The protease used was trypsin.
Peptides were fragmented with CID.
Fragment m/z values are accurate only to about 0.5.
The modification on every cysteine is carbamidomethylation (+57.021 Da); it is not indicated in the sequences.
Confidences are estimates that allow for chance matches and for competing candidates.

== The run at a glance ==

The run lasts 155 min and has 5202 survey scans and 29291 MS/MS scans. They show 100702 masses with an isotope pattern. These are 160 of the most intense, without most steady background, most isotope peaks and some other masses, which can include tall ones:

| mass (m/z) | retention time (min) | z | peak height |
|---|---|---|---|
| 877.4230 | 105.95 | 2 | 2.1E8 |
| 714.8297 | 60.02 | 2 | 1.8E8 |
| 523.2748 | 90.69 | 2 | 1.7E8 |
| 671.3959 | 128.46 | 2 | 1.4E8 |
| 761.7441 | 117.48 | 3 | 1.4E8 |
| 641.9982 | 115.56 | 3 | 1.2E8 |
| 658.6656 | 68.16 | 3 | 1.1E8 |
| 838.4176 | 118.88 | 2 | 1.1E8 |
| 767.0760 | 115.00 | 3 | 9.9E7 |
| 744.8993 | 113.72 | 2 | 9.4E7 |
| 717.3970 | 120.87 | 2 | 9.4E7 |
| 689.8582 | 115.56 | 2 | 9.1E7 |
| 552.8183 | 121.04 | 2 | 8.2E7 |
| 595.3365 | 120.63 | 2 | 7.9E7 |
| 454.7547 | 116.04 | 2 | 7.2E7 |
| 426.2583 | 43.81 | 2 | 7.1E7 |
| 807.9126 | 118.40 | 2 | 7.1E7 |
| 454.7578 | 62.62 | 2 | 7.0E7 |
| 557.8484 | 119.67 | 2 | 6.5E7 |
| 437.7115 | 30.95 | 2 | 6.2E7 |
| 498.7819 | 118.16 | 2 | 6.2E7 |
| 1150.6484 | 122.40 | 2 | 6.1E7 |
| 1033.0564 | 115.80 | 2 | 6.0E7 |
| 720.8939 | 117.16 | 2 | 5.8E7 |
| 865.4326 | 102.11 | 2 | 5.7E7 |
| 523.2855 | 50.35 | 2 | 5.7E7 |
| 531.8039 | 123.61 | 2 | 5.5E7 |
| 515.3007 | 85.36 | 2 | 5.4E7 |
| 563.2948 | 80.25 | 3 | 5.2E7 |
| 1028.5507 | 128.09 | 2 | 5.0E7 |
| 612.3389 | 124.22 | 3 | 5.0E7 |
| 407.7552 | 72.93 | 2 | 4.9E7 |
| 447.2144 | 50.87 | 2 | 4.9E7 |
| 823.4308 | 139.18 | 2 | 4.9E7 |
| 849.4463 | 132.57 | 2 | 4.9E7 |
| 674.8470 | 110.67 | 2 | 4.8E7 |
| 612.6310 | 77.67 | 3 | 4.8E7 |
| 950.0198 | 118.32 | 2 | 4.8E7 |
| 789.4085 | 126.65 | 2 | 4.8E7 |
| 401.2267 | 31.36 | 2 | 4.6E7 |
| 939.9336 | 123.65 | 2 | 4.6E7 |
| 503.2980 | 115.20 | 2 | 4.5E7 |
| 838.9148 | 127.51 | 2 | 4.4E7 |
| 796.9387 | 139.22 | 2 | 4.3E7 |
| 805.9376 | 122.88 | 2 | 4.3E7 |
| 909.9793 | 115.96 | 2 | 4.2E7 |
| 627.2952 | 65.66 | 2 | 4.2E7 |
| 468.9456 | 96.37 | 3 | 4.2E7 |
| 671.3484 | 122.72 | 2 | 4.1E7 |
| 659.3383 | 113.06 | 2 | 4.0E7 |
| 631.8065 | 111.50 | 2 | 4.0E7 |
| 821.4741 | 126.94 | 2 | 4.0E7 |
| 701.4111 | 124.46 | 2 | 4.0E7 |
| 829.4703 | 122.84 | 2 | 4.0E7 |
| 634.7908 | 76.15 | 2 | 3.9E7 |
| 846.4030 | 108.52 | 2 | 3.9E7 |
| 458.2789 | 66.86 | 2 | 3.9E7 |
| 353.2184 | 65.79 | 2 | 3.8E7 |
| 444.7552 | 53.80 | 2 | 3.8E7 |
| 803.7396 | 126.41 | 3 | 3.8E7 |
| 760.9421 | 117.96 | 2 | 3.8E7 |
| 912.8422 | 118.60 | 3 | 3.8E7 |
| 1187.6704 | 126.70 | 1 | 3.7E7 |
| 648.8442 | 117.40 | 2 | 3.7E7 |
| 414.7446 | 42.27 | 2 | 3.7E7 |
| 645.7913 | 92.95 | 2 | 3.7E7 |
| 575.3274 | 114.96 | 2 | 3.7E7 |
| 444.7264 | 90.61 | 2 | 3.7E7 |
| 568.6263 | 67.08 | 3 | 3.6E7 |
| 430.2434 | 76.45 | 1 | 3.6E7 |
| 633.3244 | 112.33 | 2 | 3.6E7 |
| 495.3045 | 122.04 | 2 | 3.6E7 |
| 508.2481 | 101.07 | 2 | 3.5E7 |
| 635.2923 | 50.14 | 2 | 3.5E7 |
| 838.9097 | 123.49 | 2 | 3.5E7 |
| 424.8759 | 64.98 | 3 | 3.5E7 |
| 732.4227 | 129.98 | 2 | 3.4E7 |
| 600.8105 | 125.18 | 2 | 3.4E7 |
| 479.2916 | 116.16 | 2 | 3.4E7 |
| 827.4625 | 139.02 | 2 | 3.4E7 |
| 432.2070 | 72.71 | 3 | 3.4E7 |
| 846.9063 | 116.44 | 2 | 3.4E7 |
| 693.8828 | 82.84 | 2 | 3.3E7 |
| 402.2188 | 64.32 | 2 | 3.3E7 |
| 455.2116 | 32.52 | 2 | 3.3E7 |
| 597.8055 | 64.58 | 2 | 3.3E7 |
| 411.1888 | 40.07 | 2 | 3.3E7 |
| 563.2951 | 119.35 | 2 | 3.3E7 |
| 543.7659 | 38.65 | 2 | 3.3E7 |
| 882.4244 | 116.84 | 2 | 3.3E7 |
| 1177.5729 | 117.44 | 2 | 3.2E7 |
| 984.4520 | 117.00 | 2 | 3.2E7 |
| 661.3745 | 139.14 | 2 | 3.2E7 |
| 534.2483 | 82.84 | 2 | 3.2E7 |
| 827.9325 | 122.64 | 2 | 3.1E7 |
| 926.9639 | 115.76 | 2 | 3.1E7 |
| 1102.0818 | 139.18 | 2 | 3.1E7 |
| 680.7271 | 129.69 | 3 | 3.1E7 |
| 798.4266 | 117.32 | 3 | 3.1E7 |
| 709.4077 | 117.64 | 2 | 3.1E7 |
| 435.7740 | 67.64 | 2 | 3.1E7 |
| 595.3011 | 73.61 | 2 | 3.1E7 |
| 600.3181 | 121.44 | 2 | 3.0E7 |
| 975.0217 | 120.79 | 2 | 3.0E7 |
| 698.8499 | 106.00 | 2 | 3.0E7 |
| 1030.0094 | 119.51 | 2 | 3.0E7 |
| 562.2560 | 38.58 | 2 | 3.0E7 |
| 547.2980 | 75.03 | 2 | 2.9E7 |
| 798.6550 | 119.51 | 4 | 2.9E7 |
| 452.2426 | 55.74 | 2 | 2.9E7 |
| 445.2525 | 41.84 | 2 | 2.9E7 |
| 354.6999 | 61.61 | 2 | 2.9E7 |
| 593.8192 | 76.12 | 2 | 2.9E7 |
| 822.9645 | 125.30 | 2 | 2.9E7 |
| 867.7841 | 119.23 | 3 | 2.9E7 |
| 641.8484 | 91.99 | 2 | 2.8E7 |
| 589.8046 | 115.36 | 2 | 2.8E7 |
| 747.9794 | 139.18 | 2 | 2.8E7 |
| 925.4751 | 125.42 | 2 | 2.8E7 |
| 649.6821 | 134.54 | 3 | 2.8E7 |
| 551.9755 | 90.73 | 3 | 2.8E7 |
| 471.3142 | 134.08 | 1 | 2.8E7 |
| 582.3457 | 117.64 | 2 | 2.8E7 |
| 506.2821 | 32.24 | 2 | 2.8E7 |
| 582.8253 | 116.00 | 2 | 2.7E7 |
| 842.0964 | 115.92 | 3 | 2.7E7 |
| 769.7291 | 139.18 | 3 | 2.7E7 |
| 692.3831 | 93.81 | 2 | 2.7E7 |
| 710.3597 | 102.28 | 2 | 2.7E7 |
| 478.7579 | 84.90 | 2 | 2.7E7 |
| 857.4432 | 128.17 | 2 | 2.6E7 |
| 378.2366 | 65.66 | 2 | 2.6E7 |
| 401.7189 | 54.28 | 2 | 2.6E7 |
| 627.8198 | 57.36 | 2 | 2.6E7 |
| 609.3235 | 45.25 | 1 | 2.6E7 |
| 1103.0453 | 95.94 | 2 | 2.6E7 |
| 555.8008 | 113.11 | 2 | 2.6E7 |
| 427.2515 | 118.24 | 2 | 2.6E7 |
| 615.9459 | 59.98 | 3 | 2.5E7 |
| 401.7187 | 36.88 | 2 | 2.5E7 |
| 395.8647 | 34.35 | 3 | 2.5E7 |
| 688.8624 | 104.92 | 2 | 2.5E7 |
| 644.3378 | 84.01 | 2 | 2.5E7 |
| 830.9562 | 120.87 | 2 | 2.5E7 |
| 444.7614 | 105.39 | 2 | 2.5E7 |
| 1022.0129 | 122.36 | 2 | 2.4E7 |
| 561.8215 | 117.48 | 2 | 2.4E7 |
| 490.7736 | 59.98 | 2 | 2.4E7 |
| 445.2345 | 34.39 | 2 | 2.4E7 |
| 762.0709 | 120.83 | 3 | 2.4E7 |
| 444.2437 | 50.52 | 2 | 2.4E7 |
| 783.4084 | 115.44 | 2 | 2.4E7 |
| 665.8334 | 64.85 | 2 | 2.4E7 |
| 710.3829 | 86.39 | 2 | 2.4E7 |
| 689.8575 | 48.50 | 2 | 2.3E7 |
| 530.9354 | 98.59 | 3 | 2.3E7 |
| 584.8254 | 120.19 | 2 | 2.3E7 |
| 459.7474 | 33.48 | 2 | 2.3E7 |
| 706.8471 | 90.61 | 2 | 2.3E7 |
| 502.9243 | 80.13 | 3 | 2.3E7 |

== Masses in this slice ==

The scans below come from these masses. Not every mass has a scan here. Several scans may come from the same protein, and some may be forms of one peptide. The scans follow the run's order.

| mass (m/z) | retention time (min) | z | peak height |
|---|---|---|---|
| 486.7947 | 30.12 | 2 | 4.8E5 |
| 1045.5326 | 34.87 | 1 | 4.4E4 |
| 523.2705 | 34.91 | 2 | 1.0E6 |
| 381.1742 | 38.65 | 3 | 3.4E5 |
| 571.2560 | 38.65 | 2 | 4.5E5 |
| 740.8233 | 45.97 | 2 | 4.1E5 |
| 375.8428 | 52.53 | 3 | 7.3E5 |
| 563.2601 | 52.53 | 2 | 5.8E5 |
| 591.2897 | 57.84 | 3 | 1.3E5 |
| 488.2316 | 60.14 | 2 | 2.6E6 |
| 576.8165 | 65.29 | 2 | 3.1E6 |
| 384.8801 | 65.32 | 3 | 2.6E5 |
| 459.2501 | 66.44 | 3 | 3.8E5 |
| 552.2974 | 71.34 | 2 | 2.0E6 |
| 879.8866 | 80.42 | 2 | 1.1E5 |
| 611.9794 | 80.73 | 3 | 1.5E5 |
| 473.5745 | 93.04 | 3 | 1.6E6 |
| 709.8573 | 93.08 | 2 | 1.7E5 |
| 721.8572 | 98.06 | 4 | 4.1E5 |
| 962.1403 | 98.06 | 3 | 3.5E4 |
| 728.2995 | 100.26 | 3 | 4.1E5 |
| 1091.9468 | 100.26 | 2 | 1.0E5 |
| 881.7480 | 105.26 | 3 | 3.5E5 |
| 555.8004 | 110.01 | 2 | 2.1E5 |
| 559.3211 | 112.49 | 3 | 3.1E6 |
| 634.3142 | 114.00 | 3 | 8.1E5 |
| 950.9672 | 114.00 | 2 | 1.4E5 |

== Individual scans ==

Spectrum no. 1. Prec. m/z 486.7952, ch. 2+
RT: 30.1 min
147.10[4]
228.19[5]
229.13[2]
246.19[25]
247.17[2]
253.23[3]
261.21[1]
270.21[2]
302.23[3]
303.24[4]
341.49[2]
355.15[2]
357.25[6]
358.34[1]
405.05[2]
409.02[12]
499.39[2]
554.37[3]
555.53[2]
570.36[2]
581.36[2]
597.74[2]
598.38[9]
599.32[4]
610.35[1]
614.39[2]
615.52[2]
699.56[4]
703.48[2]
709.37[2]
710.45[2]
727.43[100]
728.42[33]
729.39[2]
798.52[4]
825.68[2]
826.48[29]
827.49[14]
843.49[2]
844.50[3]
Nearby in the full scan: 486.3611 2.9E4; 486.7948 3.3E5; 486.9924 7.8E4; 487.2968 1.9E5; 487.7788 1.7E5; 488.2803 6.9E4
What each peak is: 147.10 (y1); 246.19 (y2); 703.48 (y6); 270.21 (b2); 499.39 (b4); 598.38 (b5); 727.43 (b6); 826.48 (b7); 228.19 (y2-18); 357.25 (y3-18); 253.23 (b2-17); 709.37 (b6-18); 798.52 (a7); 358.34 (y3-18 13C); 599.32 (b5 13C); 728.42 (b6 13C); 827.49 (b7 13C)
Best hit: IRQTVEVK 99%

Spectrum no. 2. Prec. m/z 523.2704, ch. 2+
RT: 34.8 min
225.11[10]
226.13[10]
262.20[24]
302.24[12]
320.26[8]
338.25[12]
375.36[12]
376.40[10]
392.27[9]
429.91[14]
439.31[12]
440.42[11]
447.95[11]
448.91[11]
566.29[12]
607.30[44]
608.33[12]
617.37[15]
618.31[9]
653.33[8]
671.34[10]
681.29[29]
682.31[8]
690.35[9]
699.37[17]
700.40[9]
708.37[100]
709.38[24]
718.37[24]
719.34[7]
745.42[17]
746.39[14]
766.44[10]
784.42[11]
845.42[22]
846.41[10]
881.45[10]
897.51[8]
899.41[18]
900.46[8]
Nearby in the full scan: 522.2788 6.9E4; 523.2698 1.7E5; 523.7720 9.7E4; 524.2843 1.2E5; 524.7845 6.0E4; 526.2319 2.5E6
What each peak is: 262.20 (y2); 375.36 (y3); 607.30 (y5); 708.37 (y6); 845.42 (y7); 338.25 (b3); 439.31 (b4); 671.34 (b6); 784.42 (b7); 899.41 (b8); 690.35 (y6-18); 320.26 (b3-18); 653.33 (b6-18); 766.44 (b7-18); 881.45 (b8-18); 608.33 (y5 13C); 709.38 (y6 13C); 846.41 (y7 13C); 900.46 (b8 13C)
Best hit: LSHTTMIDK 99%

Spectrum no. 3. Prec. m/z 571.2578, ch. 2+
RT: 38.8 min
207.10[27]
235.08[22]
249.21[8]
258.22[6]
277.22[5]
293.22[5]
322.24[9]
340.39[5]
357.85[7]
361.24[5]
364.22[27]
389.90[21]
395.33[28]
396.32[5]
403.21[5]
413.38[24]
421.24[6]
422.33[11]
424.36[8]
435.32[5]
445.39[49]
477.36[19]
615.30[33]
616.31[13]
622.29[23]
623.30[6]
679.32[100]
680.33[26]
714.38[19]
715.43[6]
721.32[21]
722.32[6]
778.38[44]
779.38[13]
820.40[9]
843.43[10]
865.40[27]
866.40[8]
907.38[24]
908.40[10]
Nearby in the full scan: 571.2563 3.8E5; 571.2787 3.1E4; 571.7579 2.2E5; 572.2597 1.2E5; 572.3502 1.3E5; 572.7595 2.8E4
What each peak is: 322.24 (y2); 622.29 (y4); 679.32 (y5); 340.39 (y5^2+); 778.38 (y6); 389.90 (y6^2+); 907.38 (y7); 235.08 (b2); 364.22 (b3); 820.40 (b7); 445.39 (y7-18^2+); 207.10 (a2); 435.32 (a4); 623.30 (y4 13C); 680.33 (y5 13C); 779.38 (y6 13C); 908.40 (y7 13C)
Best hit: AYEVGYHM[+15.9949]R 99%

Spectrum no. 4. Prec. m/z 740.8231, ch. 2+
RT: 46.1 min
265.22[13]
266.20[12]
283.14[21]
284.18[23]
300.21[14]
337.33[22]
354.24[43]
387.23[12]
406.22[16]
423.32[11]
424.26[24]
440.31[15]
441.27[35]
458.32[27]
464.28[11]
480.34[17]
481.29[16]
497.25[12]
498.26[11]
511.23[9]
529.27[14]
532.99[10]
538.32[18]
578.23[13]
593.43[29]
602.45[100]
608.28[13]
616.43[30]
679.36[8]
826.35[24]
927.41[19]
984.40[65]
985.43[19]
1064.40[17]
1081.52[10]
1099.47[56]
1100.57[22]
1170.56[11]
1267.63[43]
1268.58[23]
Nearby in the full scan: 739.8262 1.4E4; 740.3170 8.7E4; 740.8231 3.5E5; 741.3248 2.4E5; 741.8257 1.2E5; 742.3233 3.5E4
What each peak is: 464.28 (y4); 578.23 (y5); 679.36 (y6); 826.35 (y7); 927.41 (y8); 984.40 (y9); 1099.47 (y10); 1170.56 (y11); 1267.63 (y12); 497.25 (b5); 1081.52 (y10-18); 480.34 (b5-17); 283.14 (a3); 354.24 (a4); 985.43 (y9 13C); 1100.57 (y10 13C); 1268.58 (y12 13C)
Best hit: VNPADGTM[+15.9949]TNMEGK 99%

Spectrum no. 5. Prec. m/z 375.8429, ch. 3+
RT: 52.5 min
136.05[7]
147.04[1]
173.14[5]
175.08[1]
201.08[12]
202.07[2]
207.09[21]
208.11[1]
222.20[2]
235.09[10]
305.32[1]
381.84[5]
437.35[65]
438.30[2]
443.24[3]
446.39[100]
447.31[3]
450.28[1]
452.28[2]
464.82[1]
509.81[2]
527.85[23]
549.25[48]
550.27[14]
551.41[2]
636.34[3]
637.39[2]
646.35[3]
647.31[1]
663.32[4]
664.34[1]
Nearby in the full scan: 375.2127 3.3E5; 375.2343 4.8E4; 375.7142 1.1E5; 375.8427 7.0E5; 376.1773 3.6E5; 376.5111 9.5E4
Relative to scan 3, this peptide measures about 15.99 Da lighter. Recurring here: scan 3's b2. Moved by the same mass, divided by the ion's charge: that scan's y5 to 663.32, y6^2+ to 381.84.
What each peak is: 443.24 (y3); 663.32 (y5); 381.84 (y6^2+); 446.39 (y7^2+); 527.85 (y8^2+); 235.09 (b2); 646.35 (y5-17); 437.35 (y7-18^2+); 207.09 (a2); 136.05 (immonium Y); 647.31 (y5-17 13C); 664.34 (y5 13C)
Best hit: AYEVGYHMR 99%

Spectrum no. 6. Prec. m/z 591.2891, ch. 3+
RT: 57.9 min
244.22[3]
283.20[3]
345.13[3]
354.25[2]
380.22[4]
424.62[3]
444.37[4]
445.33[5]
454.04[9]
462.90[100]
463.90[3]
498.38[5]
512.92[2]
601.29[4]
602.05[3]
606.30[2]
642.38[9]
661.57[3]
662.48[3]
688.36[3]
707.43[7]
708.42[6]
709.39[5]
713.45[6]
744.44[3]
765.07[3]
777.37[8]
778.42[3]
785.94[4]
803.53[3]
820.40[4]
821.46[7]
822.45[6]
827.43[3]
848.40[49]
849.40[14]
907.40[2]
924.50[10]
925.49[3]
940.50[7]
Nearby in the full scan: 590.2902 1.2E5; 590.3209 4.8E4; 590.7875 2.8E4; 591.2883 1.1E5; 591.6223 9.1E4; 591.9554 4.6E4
What each peak is: none
Best hit: no peptide assigned

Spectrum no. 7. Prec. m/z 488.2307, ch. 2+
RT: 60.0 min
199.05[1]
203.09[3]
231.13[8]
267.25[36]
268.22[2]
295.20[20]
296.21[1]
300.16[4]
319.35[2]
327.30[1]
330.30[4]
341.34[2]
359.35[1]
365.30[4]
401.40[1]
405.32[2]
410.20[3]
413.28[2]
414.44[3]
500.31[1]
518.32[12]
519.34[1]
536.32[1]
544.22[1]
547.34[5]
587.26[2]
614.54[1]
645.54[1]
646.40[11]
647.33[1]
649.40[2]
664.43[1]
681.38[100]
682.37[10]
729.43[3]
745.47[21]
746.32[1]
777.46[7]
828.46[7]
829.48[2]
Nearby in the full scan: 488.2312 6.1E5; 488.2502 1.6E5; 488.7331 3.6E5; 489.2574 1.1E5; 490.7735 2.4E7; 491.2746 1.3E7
What each peak is: 518.32 (y4); 681.38 (y5); 341.34 (y5^2+); 828.46 (y6); 295.20 (b2); 267.25 (a2); 519.34 (y4 13C); 682.37 (y5 13C)
Best hit: FFYENQK 99%

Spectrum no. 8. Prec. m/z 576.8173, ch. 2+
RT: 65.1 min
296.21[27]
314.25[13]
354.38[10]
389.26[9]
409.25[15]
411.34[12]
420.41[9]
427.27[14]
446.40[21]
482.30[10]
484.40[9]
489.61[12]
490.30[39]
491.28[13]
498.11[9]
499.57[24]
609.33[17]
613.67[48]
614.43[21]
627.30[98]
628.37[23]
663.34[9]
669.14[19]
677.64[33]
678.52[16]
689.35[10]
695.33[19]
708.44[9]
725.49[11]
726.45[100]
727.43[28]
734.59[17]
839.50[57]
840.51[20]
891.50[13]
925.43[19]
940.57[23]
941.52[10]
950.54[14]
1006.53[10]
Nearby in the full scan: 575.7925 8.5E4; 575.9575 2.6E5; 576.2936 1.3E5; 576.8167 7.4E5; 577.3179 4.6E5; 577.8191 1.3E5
What each peak is: 389.26 (y3); 490.30 (y4); 627.30 (y5); 726.45 (y6); 839.50 (y7); 420.41 (y7^2+); 940.57 (y8); 427.27 (b4); 663.34 (b6); 1006.53 (b9); 609.33 (y5-18); 708.44 (y6-18); 296.21 (b3-18); 409.25 (b4-18); 314.25 (b3 or y5^2+); 491.28 (y4 13C); 628.37 (y5 13C); 727.43 (y6 13C); 840.51 (y7 13C); 941.52 (y8 13C)
Best hit: DPTLVHTLEK 99%

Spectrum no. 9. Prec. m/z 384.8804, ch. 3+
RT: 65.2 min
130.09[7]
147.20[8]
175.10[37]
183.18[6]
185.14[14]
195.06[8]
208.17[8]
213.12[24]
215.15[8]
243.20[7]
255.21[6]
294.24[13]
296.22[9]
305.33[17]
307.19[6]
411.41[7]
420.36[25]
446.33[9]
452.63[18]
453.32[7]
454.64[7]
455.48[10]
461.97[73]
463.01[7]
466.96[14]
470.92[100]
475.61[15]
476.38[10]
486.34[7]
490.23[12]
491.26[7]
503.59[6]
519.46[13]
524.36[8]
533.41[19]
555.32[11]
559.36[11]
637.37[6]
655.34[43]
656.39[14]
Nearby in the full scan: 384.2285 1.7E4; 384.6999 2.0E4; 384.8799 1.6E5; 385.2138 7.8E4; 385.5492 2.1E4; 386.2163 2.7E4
What each peak is: 147.20 (y1); 490.23 (y4); 420.36 (y7^2+); 470.92 (y8^2+); 519.46 (y9^2+); 213.12 (b2); 130.09 (y1-17); 305.33 (y5-18^2+); 411.41 (y7-18^2+); 461.97 (y8-18^2+); 296.22 (b3-18); 185.14 (a2)
Best hit: DPTLVHTLEK 99%

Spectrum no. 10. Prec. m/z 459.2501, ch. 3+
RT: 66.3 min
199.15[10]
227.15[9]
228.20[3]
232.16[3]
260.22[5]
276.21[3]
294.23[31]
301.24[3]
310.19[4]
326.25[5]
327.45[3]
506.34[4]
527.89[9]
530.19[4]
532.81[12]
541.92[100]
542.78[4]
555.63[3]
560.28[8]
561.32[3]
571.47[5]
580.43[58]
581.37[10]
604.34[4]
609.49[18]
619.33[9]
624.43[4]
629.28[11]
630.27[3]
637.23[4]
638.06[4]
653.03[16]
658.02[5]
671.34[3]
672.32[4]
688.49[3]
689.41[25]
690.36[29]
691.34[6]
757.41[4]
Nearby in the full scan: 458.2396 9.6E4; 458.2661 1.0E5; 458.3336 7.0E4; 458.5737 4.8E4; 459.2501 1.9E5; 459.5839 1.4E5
What each peak is: 294.23 (y2); 619.33 (y5); 527.89 (y9^2+); 609.49 (y10^2+); 653.03 (y11^2+); 629.28 (b6); 757.41 (b7); 541.92 (b10^2+); 276.21 (y2-18); 532.81 (b10-18^2+); 630.27 (b6 13C)
Best hit: ASYHGLKPLDFK 99%

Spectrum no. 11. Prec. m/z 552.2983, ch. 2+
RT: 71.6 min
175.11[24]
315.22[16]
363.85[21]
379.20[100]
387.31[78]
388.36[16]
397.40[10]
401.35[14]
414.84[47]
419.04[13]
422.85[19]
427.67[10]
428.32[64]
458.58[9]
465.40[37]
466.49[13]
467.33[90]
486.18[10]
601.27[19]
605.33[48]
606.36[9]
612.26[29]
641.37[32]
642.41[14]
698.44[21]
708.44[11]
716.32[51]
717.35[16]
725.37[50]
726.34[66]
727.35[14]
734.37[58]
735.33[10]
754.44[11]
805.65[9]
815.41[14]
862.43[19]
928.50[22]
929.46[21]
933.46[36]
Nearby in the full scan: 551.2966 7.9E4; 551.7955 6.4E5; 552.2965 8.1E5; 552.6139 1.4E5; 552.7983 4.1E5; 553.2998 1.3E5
What each peak is: 175.11 (y1); 379.20 (y3); 605.33 (y5); 734.37 (y6); 862.43 (y7); 933.46 (y8); 467.33 (y8^2+); 612.26 (b6); 725.37 (b7); 422.85 (y7-18^2+); 708.44 (b7-17); 754.44 (a8); 606.36 (y5 13C); 735.33 (y6 13C)
Best hit: AVAQELIGM[+15.9949]R 99%

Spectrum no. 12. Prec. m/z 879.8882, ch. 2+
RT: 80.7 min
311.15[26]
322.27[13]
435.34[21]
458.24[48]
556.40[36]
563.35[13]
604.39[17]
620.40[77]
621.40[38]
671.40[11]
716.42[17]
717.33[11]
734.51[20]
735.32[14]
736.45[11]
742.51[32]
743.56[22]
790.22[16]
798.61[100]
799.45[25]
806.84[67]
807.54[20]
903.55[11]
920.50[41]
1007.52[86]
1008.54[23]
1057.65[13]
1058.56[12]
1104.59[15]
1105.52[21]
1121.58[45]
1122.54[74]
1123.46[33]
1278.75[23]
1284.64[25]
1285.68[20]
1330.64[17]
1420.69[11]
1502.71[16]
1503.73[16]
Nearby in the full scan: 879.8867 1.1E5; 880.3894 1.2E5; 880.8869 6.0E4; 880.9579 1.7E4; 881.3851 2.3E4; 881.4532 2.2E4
What each peak is: 322.27 (y2); 435.34 (y3); 563.35 (y4); 620.40 (y5); 920.50 (y7); 1007.52 (y8); 1121.58 (y9); 1284.64 (y10); 716.42 (y11^2+); 1502.71 (y12); 903.55 (y7-17); 1104.59 (y9-17); 311.15 (b3-17); 458.24 (b4-17); 1420.69 (b12-17); 621.40 (y5 13C); 1008.54 (y8 13C); 1285.68 (y10 13C); 1503.73 (y12 13C)
Best hit: QQAM[+15.9949]YNSNWGQLM[+15.9949]R 99%

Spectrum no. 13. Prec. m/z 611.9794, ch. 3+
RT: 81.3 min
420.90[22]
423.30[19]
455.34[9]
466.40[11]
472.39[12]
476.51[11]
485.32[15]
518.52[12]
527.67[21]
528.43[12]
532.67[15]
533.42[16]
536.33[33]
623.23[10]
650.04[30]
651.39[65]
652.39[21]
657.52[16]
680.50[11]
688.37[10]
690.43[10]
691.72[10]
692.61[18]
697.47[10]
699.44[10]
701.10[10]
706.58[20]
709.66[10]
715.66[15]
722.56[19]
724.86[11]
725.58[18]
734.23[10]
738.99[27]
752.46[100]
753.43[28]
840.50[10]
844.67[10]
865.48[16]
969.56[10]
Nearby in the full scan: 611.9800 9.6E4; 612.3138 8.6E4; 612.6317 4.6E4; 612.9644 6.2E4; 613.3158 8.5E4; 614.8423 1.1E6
What each peak is: 423.30 (y3); 536.33 (y4); 651.39 (y5); 752.46 (y6); 865.48 (y7); 724.86 (y12^2+); 725.58 (b6); 840.50 (b7); 420.90 (b7^2+); 969.56 (b8); 485.32 (b8^2+); 650.04 (b11^2+); 706.58 (b12^2+); 476.51 (b8-18^2+); 455.34 (a4); 697.47 (a6 or b12-18^2+); 652.39 (y5 13C); 753.43 (y6 13C)
Best hit: KKEPLEDELTDIM[+15.9949]TR 50% / KKEPLEDELTDLM[+15.9949]TR 50%
Mass alone cannot separate the I and L versions.

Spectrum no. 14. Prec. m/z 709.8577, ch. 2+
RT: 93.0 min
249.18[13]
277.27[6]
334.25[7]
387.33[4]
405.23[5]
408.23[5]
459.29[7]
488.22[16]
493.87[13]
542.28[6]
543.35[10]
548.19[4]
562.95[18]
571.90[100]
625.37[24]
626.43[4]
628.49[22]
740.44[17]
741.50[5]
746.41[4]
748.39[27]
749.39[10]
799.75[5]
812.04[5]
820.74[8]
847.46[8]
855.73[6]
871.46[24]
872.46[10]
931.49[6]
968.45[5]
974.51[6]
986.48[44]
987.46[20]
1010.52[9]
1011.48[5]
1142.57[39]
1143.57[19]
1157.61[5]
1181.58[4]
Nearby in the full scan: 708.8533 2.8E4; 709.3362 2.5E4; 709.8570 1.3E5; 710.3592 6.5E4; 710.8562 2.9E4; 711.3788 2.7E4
What each peak is: 387.33 (y3); 488.22 (y4); 625.37 (y5); 740.44 (y6); 871.46 (y7); 986.48 (y8); 493.87 (y8^2+); 543.35 (y9^2+); 1142.57 (y10); 571.90 (y10^2+); 628.49 (y11^2+); 277.27 (b2); 334.25 (b3); 548.19 (b5); 931.49 (b8); 968.45 (y8-18); 562.95 (y10-18^2+); 249.18 (a2); 405.23 (a4); 626.43 (y5 13C); 741.50 (y6 13C); 872.46 (y7 13C); 987.46 (y8 13C); 1143.57 (y10 13C)
Best hit: YIGVDMDHTLVR 99%

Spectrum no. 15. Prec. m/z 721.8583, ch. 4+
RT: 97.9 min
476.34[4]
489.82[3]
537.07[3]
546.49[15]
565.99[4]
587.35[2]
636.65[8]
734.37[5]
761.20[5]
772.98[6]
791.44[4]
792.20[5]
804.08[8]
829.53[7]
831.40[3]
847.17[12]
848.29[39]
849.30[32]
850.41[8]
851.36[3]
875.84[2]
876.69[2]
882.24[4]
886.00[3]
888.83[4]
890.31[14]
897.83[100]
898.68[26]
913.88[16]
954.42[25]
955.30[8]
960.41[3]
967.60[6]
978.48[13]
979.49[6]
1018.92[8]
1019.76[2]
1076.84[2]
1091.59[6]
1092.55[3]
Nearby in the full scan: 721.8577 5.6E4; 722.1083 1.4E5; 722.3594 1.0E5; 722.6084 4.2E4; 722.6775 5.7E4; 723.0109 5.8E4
What each peak is: 476.34 (y4); 734.37 (y6); 978.48 (y8); 1091.59 (y9); 546.49 (y9^2+); 791.44 (b15^2+); 848.29 (b16^2+); 897.83 (b17^2+); 954.42 (b18^2+); 636.65 (b18^3+); 1018.92 (b19^2+); 847.17 (b23^3+); 913.88 (b25^3+); 587.35 (y5-18); 831.40 (y7-18); 960.41 (y8-18); 1092.55 (y9 13C)
Best hit: IKPSVYAPASVHESDLVLEDEEEEAK 99%

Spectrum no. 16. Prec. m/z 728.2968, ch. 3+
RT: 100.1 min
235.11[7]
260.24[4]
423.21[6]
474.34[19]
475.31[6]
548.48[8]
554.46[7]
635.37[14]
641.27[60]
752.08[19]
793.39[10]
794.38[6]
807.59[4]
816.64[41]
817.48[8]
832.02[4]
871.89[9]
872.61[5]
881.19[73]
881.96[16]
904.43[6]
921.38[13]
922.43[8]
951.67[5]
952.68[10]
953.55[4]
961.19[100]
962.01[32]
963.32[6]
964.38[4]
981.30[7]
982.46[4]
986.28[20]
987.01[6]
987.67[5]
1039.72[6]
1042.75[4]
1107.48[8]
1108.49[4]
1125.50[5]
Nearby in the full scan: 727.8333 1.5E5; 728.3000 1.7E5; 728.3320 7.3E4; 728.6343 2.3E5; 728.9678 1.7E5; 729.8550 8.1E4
What each peak is: 260.24 (y2); 548.48 (y9^2+); 752.08 (y12^2+); 816.64 (y13^2+); 881.19 (y14^2+); 961.19 (y15^2+); 641.27 (y15^3+); 423.21 (b3); 871.89 (y14-18^2+); 235.11 (a2); 635.37 (y15-18^3+ or y15-17^3+)
Best hit: DFCEEEYDFSNSREDIK 95%

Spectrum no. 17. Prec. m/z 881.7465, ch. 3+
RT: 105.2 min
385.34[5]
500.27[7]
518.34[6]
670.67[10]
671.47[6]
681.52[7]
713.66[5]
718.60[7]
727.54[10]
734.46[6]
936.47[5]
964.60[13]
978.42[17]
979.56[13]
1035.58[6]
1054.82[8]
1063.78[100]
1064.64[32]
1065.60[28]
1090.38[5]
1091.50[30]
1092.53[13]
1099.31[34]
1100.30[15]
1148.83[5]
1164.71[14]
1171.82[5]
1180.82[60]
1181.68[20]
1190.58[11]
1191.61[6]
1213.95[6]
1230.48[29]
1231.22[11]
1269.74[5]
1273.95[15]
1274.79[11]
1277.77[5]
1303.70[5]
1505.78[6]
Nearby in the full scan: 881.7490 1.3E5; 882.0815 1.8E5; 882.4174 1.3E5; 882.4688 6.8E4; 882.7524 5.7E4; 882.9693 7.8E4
Relative to scan 15, the neutral mass is about 241.19 Da lighter. Shared peaks include scan 15's y6, y8 and y9. Shifted by that mass, divided by the ion's charge: that scan's b15^2+ to 670.67 (b13^2+ here), b16^2+ to 727.54 (b14^2+ here).
What each peak is: 734.46 (y6); 978.42 (y8); 1091.50 (y9); 1190.58 (y10); 1303.70 (y11); 1505.78 (y13); 1063.78 (y19^2+); 1099.31 (y20^2+); 1180.82 (y21^2+); 1230.48 (y22^2+); 1273.95 (y23^2+); 518.34 (b5); 670.67 (b13^2+); 727.54 (b14^2+); 1213.95 (b22^2+); 500.27 (b5-18); 718.60 (b14-18^2+); 1054.82 (y19-18^2+ or y19-17^2+); 1092.53 (y9 13C); 1191.61 (y10 13C)
Best hit: PSVYAPASVHESDLVLEDEEEEAK 99%

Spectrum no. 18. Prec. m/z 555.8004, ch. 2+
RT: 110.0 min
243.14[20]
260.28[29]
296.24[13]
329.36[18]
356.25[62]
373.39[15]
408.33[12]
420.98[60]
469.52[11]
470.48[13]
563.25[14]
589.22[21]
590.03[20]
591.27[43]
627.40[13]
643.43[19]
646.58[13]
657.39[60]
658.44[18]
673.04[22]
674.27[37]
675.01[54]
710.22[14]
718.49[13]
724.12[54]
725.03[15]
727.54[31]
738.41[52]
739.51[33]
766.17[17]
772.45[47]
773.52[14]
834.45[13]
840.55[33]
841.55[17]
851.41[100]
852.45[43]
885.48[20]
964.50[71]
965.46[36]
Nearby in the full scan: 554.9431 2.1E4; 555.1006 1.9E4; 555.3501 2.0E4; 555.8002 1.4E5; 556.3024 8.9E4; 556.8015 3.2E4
What each peak is: 260.28 (y2); 373.39 (y3); 657.39 (y5); 329.36 (y5^2+); 772.45 (y6); 885.48 (y7); 591.27 (b5); 296.24 (b5^2+); 738.41 (b6); 851.41 (b7); 964.50 (b8); 243.14 (y2-17); 834.45 (b7-17); 563.25 (a5); 658.44 (y5 13C); 773.52 (y6 13C); 852.45 (b7 13C); 965.46 (b8 13C)
Best hit: [-17.0265]-QNLDHFIIK 99%

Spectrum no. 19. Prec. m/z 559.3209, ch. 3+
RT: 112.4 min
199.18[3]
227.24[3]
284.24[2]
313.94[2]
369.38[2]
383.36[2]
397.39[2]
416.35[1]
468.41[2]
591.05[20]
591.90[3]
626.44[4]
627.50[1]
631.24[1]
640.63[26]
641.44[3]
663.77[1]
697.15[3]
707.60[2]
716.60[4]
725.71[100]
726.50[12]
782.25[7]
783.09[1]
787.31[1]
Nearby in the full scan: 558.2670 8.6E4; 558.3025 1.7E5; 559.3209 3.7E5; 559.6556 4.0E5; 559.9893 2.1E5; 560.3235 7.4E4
What each peak is: 416.35 (y4); 626.44 (y6); 313.94 (y6^2+); 591.05 (y12^2+); 640.63 (y13^2+); 697.15 (y14^2+); 725.71 (y15^2+); 782.25 (y16^2+); 227.24 (b2); 284.24 (b3); 397.39 (b4); 716.60 (y15-18^2+); 627.50 (y6 13C)
Best hit: LLGLVGGDHSTPLGAIR 99%

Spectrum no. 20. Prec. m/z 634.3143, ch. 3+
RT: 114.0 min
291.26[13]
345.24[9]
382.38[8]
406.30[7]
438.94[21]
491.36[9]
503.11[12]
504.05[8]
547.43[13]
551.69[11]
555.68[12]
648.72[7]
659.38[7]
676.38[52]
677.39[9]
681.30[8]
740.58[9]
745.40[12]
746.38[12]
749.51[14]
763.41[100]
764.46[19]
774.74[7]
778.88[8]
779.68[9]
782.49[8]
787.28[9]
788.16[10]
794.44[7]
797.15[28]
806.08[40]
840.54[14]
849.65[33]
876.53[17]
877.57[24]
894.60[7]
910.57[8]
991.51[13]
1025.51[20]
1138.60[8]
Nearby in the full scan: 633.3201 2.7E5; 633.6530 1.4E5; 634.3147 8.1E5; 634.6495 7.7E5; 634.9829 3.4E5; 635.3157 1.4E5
What each peak is: 291.26 (y3); 491.36 (y5); 676.38 (y7); 876.53 (y9); 438.94 (y9^2+); 991.51 (y10); 778.88 (y15^2+); 345.24 (b3); 910.57 (b8); 1025.51 (b9); 648.72 (b12^2+); 749.51 (b14^2+); 806.08 (b15^2+); 849.65 (b16^2+); 659.38 (y7-17); 740.58 (b14-18^2+); 797.15 (b15-18^2+); 840.54 (b16-18^2+); 745.40 (b7-18 or y8-18); 746.38 (b7-17 or y8-17); 763.41 (y8 or b7); 677.39 (y7 13C)
Best hit: KDTPSSFFDLSANSLSGK 99%

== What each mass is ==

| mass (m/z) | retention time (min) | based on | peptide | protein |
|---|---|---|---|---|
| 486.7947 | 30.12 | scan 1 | IRQTVEVK | rpmD |
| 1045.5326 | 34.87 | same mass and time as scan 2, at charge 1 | LSHTTMIDK | 5'-nucleotidase (Q6MHJ1) |
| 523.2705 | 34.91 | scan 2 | LSHTTMIDK | 5'-nucleotidase (Q6MHJ1) |
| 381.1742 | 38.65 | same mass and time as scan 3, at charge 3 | AYEVGYHM[+15.9949]R | Putative arginase (Q6MQV0) |
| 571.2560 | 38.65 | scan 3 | AYEVGYHM[+15.9949]R | Putative arginase (Q6MQV0) |
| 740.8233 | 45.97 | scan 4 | VNPADGTM[+15.9949]TNMEGK | 5'-nucleotidase (Q6MHJ1) |
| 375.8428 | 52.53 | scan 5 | AYEVGYHMR | Putative arginase (Q6MQV0) |
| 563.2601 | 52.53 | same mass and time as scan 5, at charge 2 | AYEVGYHMR | Putative arginase (Q6MQV0) |
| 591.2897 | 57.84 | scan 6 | unassigned | - |
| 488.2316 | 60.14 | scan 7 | FFYENQK | 5'-nucleotidase (Q6MHJ1) |
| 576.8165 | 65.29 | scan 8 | DPTLVHTLEK | 5'-nucleotidase (Q6MHJ1) |
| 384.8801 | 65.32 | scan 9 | DPTLVHTLEK | 5'-nucleotidase (Q6MHJ1) |
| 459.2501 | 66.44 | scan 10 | ASYHGLKPLDFK | 5'-nucleotidase (Q6MHJ1) |
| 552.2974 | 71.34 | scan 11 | AVAQELIGM[+15.9949]R | Putative arginase (Q6MQV0) |
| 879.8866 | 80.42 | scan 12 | QQAM[+15.9949]YNSNWGQLM[+15.9949]R | 5'-nucleotidase (Q6MHJ1) |
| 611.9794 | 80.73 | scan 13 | KKEPLEDELTDIM[+15.9949]TR (I or L uncertain) | 5'-nucleotidase (Q6MHJ1) |
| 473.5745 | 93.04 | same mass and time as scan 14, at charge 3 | YIGVDMDHTLVR | 5'-nucleotidase (Q6MHJ1) |
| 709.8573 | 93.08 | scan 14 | YIGVDMDHTLVR | 5'-nucleotidase (Q6MHJ1) |
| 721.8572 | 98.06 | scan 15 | IKPSVYAPASVHESDLVLEDEEEEAK | pssA |
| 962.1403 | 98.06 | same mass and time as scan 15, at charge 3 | IKPSVYAPASVHESDLVLEDEEEEAK | pssA |
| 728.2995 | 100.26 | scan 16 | DFCEEEYDFSNSREDIK | Putative arginase (Q6MQV0) |
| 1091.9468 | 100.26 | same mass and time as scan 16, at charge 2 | DFCEEEYDFSNSREDIK | Putative arginase (Q6MQV0) |
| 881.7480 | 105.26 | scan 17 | PSVYAPASVHESDLVLEDEEEEAK | pssA |
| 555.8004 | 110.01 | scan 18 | [-17.0265]-QNLDHFIIK | 5'-nucleotidase (Q6MHJ1) |
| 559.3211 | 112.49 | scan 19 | LLGLVGGDHSTPLGAIR | Putative arginase (Q6MQV0) |
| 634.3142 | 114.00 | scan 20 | KDTPSSFFDLSANSLSGK | bsaA |
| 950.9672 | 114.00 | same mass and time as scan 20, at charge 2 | KDTPSSFFDLSANSLSGK | bsaA |

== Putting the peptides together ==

- Scans 2, 4, 7, 8, 9, 10, 12, 13, 14 and 18: 9 peptides of 5'-nucleotidase (Bd3551, Q6MHJ1). These scans cover residues 18-29, 38-46, 90-101, 178-196, 249-255, 259-272, 349-363 and 397-410 of its 457 residues.
- Scans 3, 5, 11, 16 and 19: 4 peptides of Putative arginase (Bd0356, Q6MQV0). These scans cover residues 73-81, 96-105, 146-162 and 218-234 of its 351 residues.
- Scans 15 and 17: 2 peptides of CDP-diacylglycerol--serine O-phosphatidyltransferase (pssA, Q6MQI3). These scans cover residues 254-279 of its 285 residues.